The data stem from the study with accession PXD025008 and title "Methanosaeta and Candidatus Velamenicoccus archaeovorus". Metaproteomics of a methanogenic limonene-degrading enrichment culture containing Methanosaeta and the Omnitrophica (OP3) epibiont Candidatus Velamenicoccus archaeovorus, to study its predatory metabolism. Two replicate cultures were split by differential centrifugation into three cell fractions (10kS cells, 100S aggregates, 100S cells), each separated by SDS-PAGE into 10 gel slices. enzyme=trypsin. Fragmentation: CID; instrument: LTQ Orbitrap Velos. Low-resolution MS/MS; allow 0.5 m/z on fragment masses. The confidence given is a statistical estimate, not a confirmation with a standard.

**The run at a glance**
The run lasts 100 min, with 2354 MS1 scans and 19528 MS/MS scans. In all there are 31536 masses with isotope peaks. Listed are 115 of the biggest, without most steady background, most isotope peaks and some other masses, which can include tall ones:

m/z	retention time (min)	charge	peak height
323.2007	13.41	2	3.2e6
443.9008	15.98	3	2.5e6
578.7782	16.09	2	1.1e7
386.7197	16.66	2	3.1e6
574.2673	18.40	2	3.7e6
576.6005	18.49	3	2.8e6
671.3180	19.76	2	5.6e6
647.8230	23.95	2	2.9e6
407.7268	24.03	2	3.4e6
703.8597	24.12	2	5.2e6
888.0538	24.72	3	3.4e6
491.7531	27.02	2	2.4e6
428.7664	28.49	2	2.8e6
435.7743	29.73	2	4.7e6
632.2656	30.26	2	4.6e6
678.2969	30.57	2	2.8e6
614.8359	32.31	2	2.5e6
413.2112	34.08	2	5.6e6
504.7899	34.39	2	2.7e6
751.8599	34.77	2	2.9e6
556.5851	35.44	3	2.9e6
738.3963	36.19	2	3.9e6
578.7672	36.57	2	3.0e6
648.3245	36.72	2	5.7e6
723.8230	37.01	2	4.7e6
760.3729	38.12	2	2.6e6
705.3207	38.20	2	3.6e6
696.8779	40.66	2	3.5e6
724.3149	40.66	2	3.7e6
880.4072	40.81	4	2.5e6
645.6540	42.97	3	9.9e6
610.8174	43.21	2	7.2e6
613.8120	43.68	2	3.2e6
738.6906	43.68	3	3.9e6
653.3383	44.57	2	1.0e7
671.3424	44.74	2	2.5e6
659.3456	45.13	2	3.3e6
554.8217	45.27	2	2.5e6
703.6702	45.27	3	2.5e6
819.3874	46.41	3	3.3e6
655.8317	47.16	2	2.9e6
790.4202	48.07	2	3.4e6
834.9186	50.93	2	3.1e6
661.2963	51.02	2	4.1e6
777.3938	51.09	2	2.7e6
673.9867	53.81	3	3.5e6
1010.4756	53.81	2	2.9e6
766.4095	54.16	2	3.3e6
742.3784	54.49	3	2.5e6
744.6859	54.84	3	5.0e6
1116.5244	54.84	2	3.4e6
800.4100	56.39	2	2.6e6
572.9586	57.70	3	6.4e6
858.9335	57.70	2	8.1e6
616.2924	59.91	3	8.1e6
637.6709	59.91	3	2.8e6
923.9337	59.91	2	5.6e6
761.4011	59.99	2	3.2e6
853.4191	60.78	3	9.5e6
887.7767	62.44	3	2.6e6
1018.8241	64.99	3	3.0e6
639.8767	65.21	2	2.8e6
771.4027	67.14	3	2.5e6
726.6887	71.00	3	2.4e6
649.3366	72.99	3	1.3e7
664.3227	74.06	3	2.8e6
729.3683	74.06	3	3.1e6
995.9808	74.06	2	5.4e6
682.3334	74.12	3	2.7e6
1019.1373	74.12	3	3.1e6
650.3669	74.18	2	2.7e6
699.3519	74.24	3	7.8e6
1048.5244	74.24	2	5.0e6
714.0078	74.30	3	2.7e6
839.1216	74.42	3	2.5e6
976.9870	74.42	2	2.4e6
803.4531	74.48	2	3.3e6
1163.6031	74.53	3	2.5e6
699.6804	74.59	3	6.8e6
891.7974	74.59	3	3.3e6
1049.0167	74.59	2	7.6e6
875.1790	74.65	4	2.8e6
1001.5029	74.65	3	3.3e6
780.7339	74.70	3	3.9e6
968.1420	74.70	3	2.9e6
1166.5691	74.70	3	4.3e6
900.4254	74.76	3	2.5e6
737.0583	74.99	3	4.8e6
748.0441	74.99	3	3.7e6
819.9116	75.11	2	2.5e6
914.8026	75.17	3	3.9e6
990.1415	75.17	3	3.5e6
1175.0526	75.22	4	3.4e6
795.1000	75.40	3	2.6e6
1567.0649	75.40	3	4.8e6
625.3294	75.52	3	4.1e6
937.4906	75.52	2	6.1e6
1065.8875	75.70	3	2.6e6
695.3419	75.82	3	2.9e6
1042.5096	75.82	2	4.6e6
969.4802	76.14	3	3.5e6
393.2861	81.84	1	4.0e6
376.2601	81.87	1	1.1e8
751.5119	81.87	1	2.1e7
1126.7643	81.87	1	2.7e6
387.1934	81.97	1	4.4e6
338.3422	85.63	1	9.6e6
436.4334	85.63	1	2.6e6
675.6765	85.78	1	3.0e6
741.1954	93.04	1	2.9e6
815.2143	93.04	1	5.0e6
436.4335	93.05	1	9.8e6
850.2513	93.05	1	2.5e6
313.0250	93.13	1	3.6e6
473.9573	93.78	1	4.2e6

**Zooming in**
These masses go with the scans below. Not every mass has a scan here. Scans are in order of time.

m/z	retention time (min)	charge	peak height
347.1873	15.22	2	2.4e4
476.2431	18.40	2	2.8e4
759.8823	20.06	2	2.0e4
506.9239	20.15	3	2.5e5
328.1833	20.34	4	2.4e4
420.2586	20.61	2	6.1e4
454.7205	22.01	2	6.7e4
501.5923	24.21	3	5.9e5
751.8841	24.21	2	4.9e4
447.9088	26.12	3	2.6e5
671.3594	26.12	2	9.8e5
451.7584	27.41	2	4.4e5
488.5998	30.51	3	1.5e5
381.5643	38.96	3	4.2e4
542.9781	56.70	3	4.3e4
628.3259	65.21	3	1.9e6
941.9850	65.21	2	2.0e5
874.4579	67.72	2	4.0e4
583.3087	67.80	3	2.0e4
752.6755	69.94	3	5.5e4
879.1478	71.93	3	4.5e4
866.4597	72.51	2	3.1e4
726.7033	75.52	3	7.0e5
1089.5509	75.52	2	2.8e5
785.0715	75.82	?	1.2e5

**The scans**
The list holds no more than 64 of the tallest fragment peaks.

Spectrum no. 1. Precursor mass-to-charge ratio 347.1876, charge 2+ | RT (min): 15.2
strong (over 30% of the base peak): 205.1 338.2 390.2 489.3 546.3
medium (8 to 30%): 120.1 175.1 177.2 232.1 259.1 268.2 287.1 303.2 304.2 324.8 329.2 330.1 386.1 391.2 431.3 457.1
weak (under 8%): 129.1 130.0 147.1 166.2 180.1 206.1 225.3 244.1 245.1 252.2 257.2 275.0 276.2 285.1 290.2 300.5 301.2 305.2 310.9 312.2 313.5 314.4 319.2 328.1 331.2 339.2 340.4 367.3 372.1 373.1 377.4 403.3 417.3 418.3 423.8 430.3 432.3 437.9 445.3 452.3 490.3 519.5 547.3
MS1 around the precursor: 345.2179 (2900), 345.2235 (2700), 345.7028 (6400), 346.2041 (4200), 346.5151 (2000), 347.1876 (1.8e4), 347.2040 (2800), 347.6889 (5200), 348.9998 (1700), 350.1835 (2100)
Putative IDs:
1) FGGLSGR (confidence 90%)
Assignments:
- 175.1: y1
- 177.2: a2
- 205.1: b2
- 232.1: y2
- 244.1: b3-18
- 319.2: y3
- 338.2: precursor-18^2+
- 489.3: y5
- 490.3: y5 iso1
- 546.3: y6
- 547.3: y6 iso1

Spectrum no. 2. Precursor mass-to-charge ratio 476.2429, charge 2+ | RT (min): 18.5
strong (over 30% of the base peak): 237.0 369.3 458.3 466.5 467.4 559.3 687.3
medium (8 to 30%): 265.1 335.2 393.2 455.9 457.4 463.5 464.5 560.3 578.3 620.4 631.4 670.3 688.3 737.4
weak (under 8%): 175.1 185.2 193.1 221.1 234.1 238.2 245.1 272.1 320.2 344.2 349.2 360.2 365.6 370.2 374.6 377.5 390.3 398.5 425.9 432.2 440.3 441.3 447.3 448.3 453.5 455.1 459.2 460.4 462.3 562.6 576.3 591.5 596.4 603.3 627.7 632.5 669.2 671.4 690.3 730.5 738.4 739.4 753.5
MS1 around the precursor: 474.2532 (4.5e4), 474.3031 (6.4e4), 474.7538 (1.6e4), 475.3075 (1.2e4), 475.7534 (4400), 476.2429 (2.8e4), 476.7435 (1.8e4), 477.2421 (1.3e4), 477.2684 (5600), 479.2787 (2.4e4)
Putative IDs:
1) TYQPISDK (confidence 99%)
Assignments:
- 237.0: a2
- 245.1: y2-17
- 265.1: b2
- 335.2: y6-18^2+
- 349.2: y3
- 393.2: b3
- 462.3: y4
- 467.4: precursor-18^2+
- 559.3: y5
- 560.3: y5 iso1
- 603.3: b5
- 670.3: y6-17
- 671.4: y6-17 iso1
- 687.3: y6
- 688.3: y6 iso1
- 690.3: b6

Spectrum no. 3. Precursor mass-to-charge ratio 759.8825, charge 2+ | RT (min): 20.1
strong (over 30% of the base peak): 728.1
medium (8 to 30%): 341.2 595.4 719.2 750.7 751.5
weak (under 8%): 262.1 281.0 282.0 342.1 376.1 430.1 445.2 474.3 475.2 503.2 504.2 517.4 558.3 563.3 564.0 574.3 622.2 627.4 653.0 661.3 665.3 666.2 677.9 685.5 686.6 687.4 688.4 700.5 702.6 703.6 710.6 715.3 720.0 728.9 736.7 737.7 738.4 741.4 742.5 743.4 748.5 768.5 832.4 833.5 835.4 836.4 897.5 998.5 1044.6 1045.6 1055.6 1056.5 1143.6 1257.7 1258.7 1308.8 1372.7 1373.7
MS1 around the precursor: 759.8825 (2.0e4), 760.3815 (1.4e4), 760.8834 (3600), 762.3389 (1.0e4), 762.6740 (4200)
Putative IDs:
1) ITDNSRPLM[Oxidation]VNDK (confidence 99%)
Assignments:
- 595.4: y10^2+
- 687.4: b6
- 688.4: b6 iso1
- 703.6: y12^2+
- 750.7: precursor-18^2+
- 832.4: y7
- 833.5: y7 iso1
- 897.5: b8
- 1044.6: b9
- 1045.6: b9 iso1
- 1143.6: b10
- 1257.7: b11
- 1258.7: b11 iso1
- 1372.7: b12
- 1373.7: b12 iso1

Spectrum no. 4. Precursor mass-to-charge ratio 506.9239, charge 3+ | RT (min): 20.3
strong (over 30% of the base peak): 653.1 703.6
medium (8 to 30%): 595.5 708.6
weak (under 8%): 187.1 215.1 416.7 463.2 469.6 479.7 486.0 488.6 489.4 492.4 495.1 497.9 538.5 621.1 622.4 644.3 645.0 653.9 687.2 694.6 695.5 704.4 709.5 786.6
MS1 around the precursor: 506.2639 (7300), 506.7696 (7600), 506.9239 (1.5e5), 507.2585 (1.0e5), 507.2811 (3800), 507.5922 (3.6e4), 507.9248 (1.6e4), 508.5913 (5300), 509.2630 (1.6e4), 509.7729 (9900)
Putative IDs:
1) ITDNSRPLM[Oxidation]VNDK (confidence 99%)
Assignments:
- 187.1: a2
- 215.1: b2
- 486.0: y8-18^2+
- 495.1: y8^2+
- 538.5: y9^2+
- 595.5: y10^2+
- 653.1: y11^2+
- 703.6: y12^2+

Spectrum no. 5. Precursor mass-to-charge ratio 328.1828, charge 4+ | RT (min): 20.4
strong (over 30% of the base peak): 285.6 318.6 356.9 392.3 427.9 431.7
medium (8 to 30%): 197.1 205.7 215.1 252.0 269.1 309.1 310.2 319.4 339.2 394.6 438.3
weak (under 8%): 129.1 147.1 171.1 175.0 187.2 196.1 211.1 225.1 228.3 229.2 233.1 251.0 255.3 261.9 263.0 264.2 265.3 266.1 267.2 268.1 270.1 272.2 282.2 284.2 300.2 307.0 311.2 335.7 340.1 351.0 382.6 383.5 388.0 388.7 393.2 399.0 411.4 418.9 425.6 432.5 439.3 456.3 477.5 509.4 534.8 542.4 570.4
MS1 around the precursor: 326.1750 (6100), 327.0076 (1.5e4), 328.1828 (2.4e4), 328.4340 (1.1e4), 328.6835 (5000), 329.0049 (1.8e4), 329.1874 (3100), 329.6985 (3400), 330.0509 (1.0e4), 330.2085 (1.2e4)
Putative IDs:
1) QLDVALKEHEK (confidence 95%)
Assignments:
- 147.1: y1
- 285.6: y7^3+
- 318.6: y8^3+
- 339.2: b3-18
- 356.9: y9^3+ or b3
- 392.3: y6^2+
- 394.6: y10^3+
- 427.9: y7^2+
- 438.3: b4-18
- 456.3: b4

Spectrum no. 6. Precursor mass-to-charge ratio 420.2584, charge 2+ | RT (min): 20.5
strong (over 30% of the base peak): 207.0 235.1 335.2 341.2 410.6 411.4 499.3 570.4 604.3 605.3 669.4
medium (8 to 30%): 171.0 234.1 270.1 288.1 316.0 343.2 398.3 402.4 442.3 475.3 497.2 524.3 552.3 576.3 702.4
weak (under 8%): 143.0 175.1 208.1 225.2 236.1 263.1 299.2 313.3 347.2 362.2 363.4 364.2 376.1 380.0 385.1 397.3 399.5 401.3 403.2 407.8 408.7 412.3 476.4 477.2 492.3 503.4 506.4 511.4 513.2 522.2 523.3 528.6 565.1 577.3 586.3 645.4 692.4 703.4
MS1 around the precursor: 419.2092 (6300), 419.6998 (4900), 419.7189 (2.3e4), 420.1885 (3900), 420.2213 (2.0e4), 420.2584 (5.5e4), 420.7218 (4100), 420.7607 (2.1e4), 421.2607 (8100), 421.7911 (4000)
Putative IDs:
1) AVVAGVPAR (confidence 99%)
Assignments:
- 143.0: a2
- 171.0: b2
- 175.1: y1
- 270.1: b3
- 335.2: y7^2+
- 341.2: b4
- 343.2: y3
- 398.3: b5
- 399.5: b5 iso1
- 411.4: precursor-18^2+
- 442.3: y4
- 497.2: b6
- 499.3: y5
- 552.3: y6-18
- 570.4: y6
- 576.3: b7-18
- 577.3: b7-18 iso1
- 669.4: y7

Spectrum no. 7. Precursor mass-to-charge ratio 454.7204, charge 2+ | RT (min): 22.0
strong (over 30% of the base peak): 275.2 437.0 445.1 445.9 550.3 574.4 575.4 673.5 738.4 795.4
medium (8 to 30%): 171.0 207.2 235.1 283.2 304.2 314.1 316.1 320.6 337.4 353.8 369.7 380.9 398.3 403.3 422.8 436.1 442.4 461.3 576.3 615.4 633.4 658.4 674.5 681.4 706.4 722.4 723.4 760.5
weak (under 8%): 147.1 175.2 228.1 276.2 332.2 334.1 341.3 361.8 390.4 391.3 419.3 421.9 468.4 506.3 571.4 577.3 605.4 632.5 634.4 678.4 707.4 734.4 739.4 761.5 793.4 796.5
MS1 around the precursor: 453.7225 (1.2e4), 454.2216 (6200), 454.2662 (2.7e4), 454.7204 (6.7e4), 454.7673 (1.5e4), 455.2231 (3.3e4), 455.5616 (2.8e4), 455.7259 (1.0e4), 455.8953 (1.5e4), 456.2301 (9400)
Putative IDs:
1) LGGMM[Oxidation]VER (confidence 95%)
Assignments:
- 171.0: b2
- 175.2: y1
- 228.1: b3
- 304.2: y2
- 369.7: y6^2+
- 398.3: y7^2+
- 403.3: y3
- 506.3: b5
- 550.3: y4
- 605.4: b6
- 681.4: y5
- 734.4: b7
- 738.4: y6
- 739.4: y6 iso1
- 795.4: y7
- 796.5: y7 iso1

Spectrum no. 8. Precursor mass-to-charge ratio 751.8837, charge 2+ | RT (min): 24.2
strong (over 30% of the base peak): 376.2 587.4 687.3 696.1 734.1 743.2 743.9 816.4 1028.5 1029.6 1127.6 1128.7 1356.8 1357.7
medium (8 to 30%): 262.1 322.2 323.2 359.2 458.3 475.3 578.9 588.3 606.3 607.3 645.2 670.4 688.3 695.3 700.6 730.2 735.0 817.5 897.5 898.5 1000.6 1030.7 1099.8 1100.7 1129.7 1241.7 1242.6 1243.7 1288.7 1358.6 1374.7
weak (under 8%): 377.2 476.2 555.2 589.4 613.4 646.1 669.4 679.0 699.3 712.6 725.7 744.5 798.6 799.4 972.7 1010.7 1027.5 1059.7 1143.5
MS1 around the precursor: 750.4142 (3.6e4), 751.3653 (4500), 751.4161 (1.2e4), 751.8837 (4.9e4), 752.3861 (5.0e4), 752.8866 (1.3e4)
Against scan 4, this peptide measures about 16.00 Da lighter. Shifted by that mass, divided by the ion's charge: that scan's y10^2+ to 587.4, y11^2+ to 645.2, y12^2+ to 695.3.
Putative IDs:
1) ITDNSRPLMVNDK (confidence 99%)
Assignments:
- 262.1: y2
- 359.2: y3-17
- 376.2: y3
- 377.2: y3 iso1
- 458.3: y4-17
- 475.3: y4
- 476.2: y4 iso1
- 587.4: y10^2+
- 606.3: y5
- 607.3: y5 iso1
- 645.2: y11^2+
- 669.4: b6-18
- 679.0: b12^2+
- 687.3: b6
- 688.3: b6 iso1
- 695.3: y12^2+
- 743.2: precursor-18^2+
- 743.9: precursor-17^2+
- 816.4: y7
- 817.5: y7 iso1
- 897.5: b8
- 898.5: b8 iso1
- 972.7: y8
- 1010.7: b9-18
- 1028.5: b9
- 1029.6: b9 iso1
- 1059.7: y9
- 1127.6: b10
- 1128.7: b10 iso1
- 1241.7: b11
- 1242.6: b11 iso1
- 1288.7: y11
- 1356.8: b12
- 1357.7: b12 iso1

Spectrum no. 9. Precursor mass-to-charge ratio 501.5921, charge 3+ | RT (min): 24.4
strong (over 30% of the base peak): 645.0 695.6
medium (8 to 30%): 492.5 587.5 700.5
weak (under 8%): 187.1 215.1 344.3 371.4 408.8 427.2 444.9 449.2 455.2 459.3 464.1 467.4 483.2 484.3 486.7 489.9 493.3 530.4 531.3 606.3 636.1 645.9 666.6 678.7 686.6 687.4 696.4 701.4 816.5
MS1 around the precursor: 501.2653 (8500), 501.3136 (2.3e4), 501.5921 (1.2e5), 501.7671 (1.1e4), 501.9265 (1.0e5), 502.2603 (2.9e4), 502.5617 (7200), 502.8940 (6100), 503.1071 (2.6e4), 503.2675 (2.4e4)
The same neutral mass as scan 8, at another charge and at about the same time. Shared peaks include that scan's y7, y10^2+, y11^2+ and y12^2+.
Putative IDs:
1) ITDNSRPLMVNDK (confidence 99%)
Assignments:
- 187.1: a2
- 215.1: b2
- 408.8: y7^2+
- 486.7: y8^2+
- 530.4: y9^2+
- 587.5: y10^2+
- 645.0: y11^2+
- 695.6: y12^2+
- 816.5: y7

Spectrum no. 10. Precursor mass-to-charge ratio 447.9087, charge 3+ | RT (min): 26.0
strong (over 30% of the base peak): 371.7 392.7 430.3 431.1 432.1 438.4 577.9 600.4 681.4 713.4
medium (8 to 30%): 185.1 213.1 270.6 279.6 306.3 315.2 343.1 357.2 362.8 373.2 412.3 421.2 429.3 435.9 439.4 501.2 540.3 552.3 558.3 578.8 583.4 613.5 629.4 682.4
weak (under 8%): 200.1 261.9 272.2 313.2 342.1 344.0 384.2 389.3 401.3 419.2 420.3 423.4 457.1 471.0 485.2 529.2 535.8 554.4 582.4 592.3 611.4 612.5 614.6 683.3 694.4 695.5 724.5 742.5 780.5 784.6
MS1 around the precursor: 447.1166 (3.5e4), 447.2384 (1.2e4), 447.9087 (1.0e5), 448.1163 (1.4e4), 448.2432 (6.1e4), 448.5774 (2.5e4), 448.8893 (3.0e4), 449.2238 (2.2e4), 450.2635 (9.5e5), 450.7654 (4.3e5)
Putative IDs:
1) ASDQVVIAQGTPR (confidence 99%)
Assignments:
- 272.2: y2
- 279.6: y5^2+
- 306.3: y6-18^2+
- 315.2: y6^2+
- 357.2: b7^2+
- 362.8: y7-18^2+
- 371.7: y7^2+
- 373.2: y3
- 392.7: b8^2+
- 412.3: y4-18 or y8-18^2+
- 421.2: y8^2+
- 430.3: y4
- 471.0: y9^2+
- 485.2: b10^2+
- 501.2: b5
- 535.8: b11^2+
- 540.3: y5-18
- 558.3: y5
- 583.4: y11-18^2+ or b6-17
- 592.3: y11^2+
- 600.4: b6
- 629.4: y6
- 713.4: b7
- 742.5: y7
- 784.6: b8

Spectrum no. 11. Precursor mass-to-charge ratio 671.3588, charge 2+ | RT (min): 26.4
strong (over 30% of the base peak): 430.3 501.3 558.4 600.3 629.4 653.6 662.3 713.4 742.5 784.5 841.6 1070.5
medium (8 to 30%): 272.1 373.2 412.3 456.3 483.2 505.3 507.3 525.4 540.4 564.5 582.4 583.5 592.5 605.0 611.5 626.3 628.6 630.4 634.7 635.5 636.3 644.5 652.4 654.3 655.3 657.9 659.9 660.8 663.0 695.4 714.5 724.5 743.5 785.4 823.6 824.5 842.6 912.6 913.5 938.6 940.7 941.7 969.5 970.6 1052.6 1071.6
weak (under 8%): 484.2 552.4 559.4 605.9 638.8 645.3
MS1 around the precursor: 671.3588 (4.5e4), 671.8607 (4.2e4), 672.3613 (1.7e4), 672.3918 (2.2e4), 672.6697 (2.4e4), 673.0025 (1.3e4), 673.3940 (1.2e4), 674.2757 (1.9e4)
Same neutral mass as scan 10, in a different charge state and at about the same time. Shared peaks include scan 10's b8, y2, y3, y4, y5, y6, y7 and y11^2+.
Putative IDs:
1) ASDQVVIAQGTPR (confidence 99%)
Assignments:
- 272.1: y2
- 373.2: y3
- 412.3: y4-18 or y8-18^2+
- 430.3: y4
- 483.2: b5-18
- 501.3: b5
- 540.4: y5-18
- 558.4: y5
- 559.4: y5 iso1
- 582.4: b6-18
- 592.5: y11^2+
- 600.3: b6
- 629.4: y6
- 630.4: y6 iso1
- 662.3: precursor-18^2+
- 695.4: b7-18
- 713.4: b7
- 714.5: b7 iso1
- 724.5: y7-18
- 742.5: y7
- 743.5: y7 iso1
- 784.5: b8
- 785.4: b8 iso1
- 823.6: y8-18
- 841.6: y8
- 842.6: y8 iso1
- 912.6: b9
- 913.5: b9 iso1
- 940.7: y9
- 941.7: y9 iso1
- 969.5: b10
- 970.6: b10 iso1
- 1052.6: b11-18
- 1070.5: b11
- 1071.6: b11 iso1

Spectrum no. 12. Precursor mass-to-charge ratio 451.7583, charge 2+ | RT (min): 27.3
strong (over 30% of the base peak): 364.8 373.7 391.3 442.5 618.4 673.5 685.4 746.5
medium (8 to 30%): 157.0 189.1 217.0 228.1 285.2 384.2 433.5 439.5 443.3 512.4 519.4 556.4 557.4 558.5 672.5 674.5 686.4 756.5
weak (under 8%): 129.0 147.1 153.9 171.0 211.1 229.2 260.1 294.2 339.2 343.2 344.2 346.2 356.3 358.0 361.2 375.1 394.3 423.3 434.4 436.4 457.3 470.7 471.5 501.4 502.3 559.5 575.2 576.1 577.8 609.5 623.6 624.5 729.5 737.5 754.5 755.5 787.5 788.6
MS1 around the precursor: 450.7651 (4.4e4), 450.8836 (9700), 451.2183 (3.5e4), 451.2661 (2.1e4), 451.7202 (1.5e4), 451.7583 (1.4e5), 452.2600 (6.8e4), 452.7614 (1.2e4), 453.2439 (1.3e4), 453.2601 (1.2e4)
Putative IDs:
1) GVQVQPFK (confidence 95%)
Assignments:
- 147.1: y1
- 157.0: b2
- 285.2: b3
- 294.2: y2
- 356.3: a4
- 373.7: y6^2+
- 384.2: b4
- 391.3: y3
- 423.3: y7^2+
- 442.5: precursor-18^2+
- 501.4: y4-18
- 512.4: b5
- 519.4: y4
- 609.5: b6
- 618.4: y5
- 729.5: y6-17
- 746.5: y6
- 756.5: b7

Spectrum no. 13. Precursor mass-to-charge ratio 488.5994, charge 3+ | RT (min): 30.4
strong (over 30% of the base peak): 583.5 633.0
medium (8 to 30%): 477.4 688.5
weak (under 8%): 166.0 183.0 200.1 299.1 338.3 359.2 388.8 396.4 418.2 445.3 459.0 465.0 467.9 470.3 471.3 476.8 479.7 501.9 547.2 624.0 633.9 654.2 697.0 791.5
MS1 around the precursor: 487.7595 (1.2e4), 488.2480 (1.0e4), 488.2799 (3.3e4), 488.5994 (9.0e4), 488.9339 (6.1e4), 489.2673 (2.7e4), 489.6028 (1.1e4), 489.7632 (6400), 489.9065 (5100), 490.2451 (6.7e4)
Putative IDs:
1) AQVYILTKEEGGR (confidence 99%)
Assignments:
- 183.0: b2-17
- 200.1: b2
- 299.1: b3
- 445.3: y8^2+
- 465.0: y12^3+
- 501.9: y9^2+
- 547.2: y5
- 583.5: y10^2+
- 633.0: y11^2+
- 688.5: y12-17^2+ or b6

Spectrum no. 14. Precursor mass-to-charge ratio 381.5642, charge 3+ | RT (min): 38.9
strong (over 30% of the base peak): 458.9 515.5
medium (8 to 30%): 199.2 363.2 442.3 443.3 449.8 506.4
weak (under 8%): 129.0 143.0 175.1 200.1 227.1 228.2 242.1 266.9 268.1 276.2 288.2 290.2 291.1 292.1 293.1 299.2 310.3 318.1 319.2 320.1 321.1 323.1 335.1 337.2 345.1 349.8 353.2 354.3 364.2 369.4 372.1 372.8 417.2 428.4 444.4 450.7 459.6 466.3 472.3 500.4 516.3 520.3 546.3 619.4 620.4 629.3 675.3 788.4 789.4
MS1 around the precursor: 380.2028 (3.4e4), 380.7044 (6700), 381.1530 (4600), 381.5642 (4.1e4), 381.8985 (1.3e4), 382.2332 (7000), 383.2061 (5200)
Putative IDs:
1) LLKIEEELR (confidence 99%)
Assignments:
- 199.2: a2
- 227.1: b2
- 288.2: y2
- 290.2: b5-18^2+
- 417.2: y3
- 449.8: y7-18^2+
- 458.9: y7^2+
- 506.4: y8-18^2+
- 515.5: y8^2+
- 546.3: y4
- 788.4: y6
- 789.4: y6 iso1

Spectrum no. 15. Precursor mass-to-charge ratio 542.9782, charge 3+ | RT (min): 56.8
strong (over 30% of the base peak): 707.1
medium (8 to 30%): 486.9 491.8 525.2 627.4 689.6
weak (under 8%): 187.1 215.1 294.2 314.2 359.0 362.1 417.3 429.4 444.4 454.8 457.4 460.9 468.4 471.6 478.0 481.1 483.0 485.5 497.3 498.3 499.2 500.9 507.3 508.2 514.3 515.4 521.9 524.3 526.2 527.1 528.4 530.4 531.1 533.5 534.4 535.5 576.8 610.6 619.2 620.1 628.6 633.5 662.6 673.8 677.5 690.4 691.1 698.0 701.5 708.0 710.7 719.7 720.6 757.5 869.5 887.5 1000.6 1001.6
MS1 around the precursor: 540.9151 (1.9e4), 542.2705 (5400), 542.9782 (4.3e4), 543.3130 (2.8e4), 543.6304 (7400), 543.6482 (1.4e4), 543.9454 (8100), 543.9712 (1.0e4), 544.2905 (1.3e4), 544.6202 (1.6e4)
Putative IDs:
1) TIFLSSHTLPLIER (confidence 99%)
Assignments:
- 187.1: a2
- 215.1: b2
- 314.2: y5^2+
- 362.1: b3
- 417.3: y3
- 444.4: b8^2+
- 491.8: b9-18^2+
- 500.9: b9^2+
- 530.4: y4
- 533.5: y9^2+
- 576.8: y10^2+
- 627.4: y5
- 628.6: y5 iso1
- 633.5: y11^2+
- 707.1: y12^2+
- 887.5: b8
- 1000.6: b9
- 1001.6: b9 iso1

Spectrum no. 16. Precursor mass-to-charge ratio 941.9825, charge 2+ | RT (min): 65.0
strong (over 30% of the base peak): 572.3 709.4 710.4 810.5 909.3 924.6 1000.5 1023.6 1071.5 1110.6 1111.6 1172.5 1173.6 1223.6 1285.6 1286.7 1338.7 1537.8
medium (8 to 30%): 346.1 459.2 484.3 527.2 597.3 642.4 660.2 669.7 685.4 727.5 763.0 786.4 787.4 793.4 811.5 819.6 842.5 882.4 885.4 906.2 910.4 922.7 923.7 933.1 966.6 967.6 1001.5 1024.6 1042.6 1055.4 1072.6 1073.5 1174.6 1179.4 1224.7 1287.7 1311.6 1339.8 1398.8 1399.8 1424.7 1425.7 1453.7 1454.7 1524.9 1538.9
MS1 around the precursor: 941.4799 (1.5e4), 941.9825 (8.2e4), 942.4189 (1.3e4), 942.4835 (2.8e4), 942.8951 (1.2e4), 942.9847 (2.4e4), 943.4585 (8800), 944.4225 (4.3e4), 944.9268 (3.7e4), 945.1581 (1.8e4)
Putative IDs:
1) APDAEIITADVTFVEYK picked at isotope +1 (confidence 99%)
Assignments:
- 484.3: b5
- 597.3: b6
- 685.4: y5
- 786.4: y6
- 793.4: b8-18
- 882.4: b9
- 885.4: y7
- 906.2: y16^2+
- 1000.5: y8
- 1001.5: y8 iso1
- 1071.5: y9
- 1072.6: y9 iso1
- 1172.5: y10
- 1173.6: y10 iso1
- 1285.6: y11
- 1286.7: y11 iso1
- 1398.8: y12
- 1399.8: y12 iso1

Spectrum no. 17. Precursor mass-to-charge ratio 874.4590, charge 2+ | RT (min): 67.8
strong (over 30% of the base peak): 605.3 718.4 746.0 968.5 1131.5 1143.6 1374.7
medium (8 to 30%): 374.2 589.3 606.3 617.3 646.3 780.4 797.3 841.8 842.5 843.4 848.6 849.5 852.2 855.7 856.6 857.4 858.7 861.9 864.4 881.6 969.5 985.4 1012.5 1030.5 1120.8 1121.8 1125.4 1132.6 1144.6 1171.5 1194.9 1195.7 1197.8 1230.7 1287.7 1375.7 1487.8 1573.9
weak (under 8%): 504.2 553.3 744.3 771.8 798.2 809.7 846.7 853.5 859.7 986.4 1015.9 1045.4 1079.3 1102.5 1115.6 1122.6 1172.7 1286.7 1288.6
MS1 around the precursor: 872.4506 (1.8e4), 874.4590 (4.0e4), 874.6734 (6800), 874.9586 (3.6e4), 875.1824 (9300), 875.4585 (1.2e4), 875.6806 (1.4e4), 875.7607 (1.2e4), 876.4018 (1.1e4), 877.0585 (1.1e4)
Putative IDs:
1) M[Oxidation]LISGVYSYLPLGYR (confidence 99%)
Assignments:
- 374.2: b3
- 589.3: a6
- 605.3: y5
- 606.3: y5 iso1
- 617.3: b6
- 718.4: y6
- 744.3: y13^2+
- 780.4: b7
- 864.4: y7-17
- 881.6: y7
- 968.5: y8
- 969.5: y8 iso1
- 1012.5: b9-18
- 1030.5: b9
- 1115.6: a10
- 1131.5: y9
- 1132.6: y9 iso1
- 1143.6: b10
- 1144.6: b10 iso1
- 1230.7: y10
- 1287.7: y11
- 1288.6: y11 iso1
- 1374.7: y12
- 1375.7: y12 iso1
- 1487.8: y13
- 1573.9: b14

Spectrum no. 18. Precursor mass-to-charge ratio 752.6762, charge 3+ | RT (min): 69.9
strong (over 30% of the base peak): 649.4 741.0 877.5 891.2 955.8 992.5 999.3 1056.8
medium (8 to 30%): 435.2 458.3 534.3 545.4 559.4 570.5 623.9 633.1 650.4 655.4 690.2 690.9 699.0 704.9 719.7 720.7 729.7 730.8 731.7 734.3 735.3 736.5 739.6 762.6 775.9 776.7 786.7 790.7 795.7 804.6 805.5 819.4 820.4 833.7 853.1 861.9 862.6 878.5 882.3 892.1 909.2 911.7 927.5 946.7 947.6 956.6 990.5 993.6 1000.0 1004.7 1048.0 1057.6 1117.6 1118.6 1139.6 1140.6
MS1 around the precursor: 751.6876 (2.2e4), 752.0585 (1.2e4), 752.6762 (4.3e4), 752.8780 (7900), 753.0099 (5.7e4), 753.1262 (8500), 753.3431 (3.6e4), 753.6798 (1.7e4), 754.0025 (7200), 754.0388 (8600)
Putative IDs:
1) GSDSEDDLKGLFDDLDVNSSK (confidence 99%)
Assignments:
- 435.2: y4
- 534.3: y5
- 559.4: b11^2+
- 570.5: y10^2+
- 633.1: b12^2+
- 649.4: y6
- 650.4: y6 iso1
- 655.4: y12^2+
- 719.7: y13^2+
- 762.6: y7
- 775.9: y14^2+
- 804.6: b15^2+
- 819.4: b8
- 820.4: b8 iso1
- 833.7: y15^2+
- 861.9: b16^2+
- 877.5: y8
- 878.5: y8 iso1
- 891.2: y16^2+
- 911.7: b17^2+
- 955.8: y17^2+
- 992.5: y9
- 993.6: y9 iso1
- 999.3: y18^2+
- 1056.8: y19^2+
- 1117.6: b11
- 1118.6: b11 iso1
- 1139.6: y10
- 1140.6: y10 iso1

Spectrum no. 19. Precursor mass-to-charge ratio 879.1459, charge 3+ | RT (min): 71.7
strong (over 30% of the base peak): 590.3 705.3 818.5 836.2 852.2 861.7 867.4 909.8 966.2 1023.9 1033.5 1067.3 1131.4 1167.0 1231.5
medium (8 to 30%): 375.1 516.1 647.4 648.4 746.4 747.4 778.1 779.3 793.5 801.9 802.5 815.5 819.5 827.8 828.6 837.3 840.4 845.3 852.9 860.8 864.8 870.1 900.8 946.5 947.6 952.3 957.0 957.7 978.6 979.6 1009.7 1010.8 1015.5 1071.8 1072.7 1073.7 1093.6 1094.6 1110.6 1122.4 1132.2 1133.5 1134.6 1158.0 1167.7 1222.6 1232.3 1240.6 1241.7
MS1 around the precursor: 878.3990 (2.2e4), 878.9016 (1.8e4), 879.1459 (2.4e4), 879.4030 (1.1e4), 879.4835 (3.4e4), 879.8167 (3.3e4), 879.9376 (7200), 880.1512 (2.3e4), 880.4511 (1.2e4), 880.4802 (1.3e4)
Putative IDs:
1) AILKNPPILILDEATSQLDSQAER (confidence 90%)
Assignments:
- 375.1: y3
- 590.3: y5
- 705.3: y6
- 818.5: y7
- 819.5: y7 iso1
- 909.8: b17^2+
- 946.5: y8
- 947.6: y8 iso1
- 966.2: b18^2+
- 1015.5: y9-18
- 1023.9: b19^2+
- 1033.5: y9
- 1067.3: b20^2+
- 1073.7: b10
- 1131.4: b21^2+
- 1134.6: y10
- 1167.0: b22^2+
- 1231.5: b23^2+

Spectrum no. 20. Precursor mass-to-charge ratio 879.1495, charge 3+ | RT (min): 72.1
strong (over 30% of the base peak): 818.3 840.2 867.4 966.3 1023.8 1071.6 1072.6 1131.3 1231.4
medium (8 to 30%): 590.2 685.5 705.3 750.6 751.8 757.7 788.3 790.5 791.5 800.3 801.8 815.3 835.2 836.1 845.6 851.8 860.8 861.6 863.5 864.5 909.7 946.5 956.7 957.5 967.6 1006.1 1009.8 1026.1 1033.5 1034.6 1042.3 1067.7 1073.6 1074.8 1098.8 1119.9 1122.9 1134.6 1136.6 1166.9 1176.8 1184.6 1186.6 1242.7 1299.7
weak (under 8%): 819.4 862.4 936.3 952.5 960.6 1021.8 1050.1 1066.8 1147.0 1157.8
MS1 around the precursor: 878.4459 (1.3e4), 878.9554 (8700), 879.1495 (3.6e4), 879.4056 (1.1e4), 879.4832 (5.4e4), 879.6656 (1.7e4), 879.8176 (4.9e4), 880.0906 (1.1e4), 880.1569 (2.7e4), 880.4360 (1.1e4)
Same precursor as scan 19 and at about the same time. The peaks in common include that scan's b22^2+, b23^2+, y5, y6, y7, y8, y9 and y10.
Putative IDs:
1) AILKNPPILILDEATSQLDSQAER (confidence 99%)
Assignments:
- 590.2: y5
- 705.3: y6
- 801.8: b15^2+
- 818.3: y7
- 819.4: y7 iso1
- 845.6: b16^2+
- 909.7: b17^2+
- 946.5: y8
- 960.6: b9
- 966.3: b18^2+
- 1023.8: b19^2+
- 1033.5: y9
- 1131.3: b21^2+
- 1134.6: y10
- 1157.8: b22-18^2+
- 1166.9: b22^2+
- 1231.4: b23^2+

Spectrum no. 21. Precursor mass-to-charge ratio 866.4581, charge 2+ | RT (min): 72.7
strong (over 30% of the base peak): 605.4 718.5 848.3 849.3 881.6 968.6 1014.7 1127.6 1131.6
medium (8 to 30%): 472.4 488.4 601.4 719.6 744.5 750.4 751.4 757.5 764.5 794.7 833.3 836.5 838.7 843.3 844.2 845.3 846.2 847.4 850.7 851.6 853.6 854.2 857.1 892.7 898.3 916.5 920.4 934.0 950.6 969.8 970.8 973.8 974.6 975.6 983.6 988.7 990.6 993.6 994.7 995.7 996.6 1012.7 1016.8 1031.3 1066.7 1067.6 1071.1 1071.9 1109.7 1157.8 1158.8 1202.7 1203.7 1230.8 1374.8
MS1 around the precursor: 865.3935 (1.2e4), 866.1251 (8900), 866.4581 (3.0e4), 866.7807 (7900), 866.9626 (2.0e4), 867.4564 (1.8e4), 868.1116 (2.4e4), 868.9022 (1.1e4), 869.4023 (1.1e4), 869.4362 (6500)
Compared with scan 17, this peptide measures about 16.00 Da lighter. Shared peaks include that scan's y5, y6, y7, y8, y9, y10, y12 and y13^2+. Moved by the same mass: scan 17's b6 to 601.4, b7 to 764.5, b9 to 1014.7, b10 to 1127.6.
Putative IDs:
1) MLISGVYSYLPLGYR (confidence 99%)
Assignments:
- 601.4: b6
- 605.4: y5
- 718.5: y6
- 719.6: y6 iso1
- 744.5: y13^2+
- 764.5: b7
- 881.6: y7
- 950.6: y8-18
- 968.6: y8
- 996.6: b9-18
- 1014.7: b9
- 1109.7: b10-18
- 1127.6: b10
- 1131.6: y9
- 1230.8: y10
- 1374.8: y12

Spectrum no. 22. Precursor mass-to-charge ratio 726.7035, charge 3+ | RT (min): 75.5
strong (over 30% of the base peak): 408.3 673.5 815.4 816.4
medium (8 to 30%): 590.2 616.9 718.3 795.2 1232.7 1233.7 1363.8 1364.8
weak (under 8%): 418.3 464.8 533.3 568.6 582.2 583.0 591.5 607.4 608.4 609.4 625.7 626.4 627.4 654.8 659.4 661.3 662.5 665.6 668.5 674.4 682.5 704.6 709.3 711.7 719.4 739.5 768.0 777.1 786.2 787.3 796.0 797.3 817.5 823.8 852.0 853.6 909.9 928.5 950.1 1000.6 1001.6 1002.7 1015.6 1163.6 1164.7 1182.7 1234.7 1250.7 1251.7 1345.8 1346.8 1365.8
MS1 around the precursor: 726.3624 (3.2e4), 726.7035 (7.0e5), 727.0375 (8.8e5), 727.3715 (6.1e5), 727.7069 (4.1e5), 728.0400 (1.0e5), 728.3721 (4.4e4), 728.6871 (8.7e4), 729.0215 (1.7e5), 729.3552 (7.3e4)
Putative IDs:
1) ALLDNVINFYSLPGAGN[Deamidated]GWR (confidence 98%)
Assignments:
- 408.3: y8^2+
- 418.3: y3
- 464.8: y9^2+
- 533.3: y4
- 590.2: y5
- 608.4: b6-18
- 616.9: b11-18^2+
- 626.4: b6
- 627.4: b6 iso1
- 661.3: y6
- 662.5: y6 iso1
- 673.5: b12-18^2+
- 682.5: b12^2+
- 718.3: y7
- 719.4: y7 iso1
- 739.5: b7
- 777.1: y14^2+
- 795.2: b15^2+
- 815.4: y8
- 816.4: y8 iso1
- 853.6: b8
- 928.5: y9
- 1000.6: b9
- 1001.6: b9 iso1
- 1015.6: y10
- 1163.6: b10
- 1164.7: b10 iso1
- 1232.7: b11-18
- 1233.7: b11-18 iso1
- 1250.7: b11
- 1251.7: b11 iso1
- 1345.8: b12-18
- 1363.8: b12
- 1364.8: b12 iso1

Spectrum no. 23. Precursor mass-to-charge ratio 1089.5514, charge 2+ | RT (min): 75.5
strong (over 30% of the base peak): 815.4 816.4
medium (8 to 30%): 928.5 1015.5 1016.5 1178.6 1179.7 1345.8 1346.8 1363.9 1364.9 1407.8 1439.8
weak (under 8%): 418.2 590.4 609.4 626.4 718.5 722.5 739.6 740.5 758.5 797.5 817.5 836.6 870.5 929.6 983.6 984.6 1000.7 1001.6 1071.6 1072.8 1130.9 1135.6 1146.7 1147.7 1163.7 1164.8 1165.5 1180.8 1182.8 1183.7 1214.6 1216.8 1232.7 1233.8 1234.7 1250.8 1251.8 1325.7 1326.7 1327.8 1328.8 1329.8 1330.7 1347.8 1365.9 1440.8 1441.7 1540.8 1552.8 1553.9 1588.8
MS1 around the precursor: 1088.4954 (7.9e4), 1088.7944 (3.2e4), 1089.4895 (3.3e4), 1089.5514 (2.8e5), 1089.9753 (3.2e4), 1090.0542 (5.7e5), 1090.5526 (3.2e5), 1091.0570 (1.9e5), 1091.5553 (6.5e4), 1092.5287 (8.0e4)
The same neutral mass as scan 22, in a different charge state and at about the same time. Shared peaks include scan 22's b11, b12, y3, y5, y7, y8, y9 and y10.
Putative IDs:
1) ALLDNVINFYSLPGAGN[Deamidated]GWR (confidence 95%)
Assignments:
- 418.2: y3
- 590.4: y5
- 609.4: b6-17
- 626.4: b6
- 718.5: y7
- 722.5: b7-17
- 739.6: b7
- 797.5: y8-18
- 815.4: y8
- 816.4: y8 iso1
- 836.6: b8-17
- 928.5: y9
- 929.6: y9 iso1
- 983.6: b9-17
- 984.6: b9-17 iso1
- 1000.7: b9
- 1001.6: b9 iso1
- 1015.5: y10
- 1016.5: y10 iso1
- 1146.7: b10-17
- 1147.7: b10-17 iso1
- 1163.7: b10
- 1164.8: b10 iso1
- 1178.6: y11
- 1179.7: y11 iso1
- 1232.7: b11-18
- 1233.8: b11-17
- 1234.7: b11-17 iso1
- 1250.8: b11
- 1251.8: b11 iso1
- 1325.7: y12
- 1326.7: y12 iso1
- 1345.8: b12-18
- 1363.9: b12
- 1364.9: b12 iso1
- 1439.8: y13
- 1440.8: y13 iso1
- 1552.8: y14
- 1553.9: y14 iso1
- 1588.8: b15

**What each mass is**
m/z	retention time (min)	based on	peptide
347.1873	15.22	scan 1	FGGLSGR
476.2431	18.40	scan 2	TYQPISDK
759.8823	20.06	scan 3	ITDNSRPLM[Oxidation]VNDK
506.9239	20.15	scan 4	ITDNSRPLM[Oxidation]VNDK
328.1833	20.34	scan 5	QLDVALKEHEK
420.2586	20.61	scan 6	AVVAGVPAR
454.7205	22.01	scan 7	LGGMM[Oxidation]VER
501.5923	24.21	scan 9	ITDNSRPLMVNDK
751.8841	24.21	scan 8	ITDNSRPLMVNDK
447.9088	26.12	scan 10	ASDQVVIAQGTPR
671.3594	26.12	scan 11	ASDQVVIAQGTPR
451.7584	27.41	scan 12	GVQVQPFK
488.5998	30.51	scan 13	AQVYILTKEEGGR
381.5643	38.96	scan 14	LLKIEEELR
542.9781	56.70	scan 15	TIFLSSHTLPLIER
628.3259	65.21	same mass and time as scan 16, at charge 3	APDAEIITADVTFVEYK picked at isotope +1
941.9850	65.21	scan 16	APDAEIITADVTFVEYK picked at isotope +1
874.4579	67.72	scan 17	M[Oxidation]LISGVYSYLPLGYR
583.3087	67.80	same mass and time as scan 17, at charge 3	M[Oxidation]LISGVYSYLPLGYR
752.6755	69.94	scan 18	GSDSEDDLKGLFDDLDVNSSK
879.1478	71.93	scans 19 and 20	AILKNPPILILDEATSQLDSQAER
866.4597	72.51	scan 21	MLISGVYSYLPLGYR
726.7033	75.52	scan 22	ALLDNVINFYSLPGAGN[Deamidated]GWR
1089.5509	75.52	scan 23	ALLDNVINFYSLPGAGN[Deamidated]GWR
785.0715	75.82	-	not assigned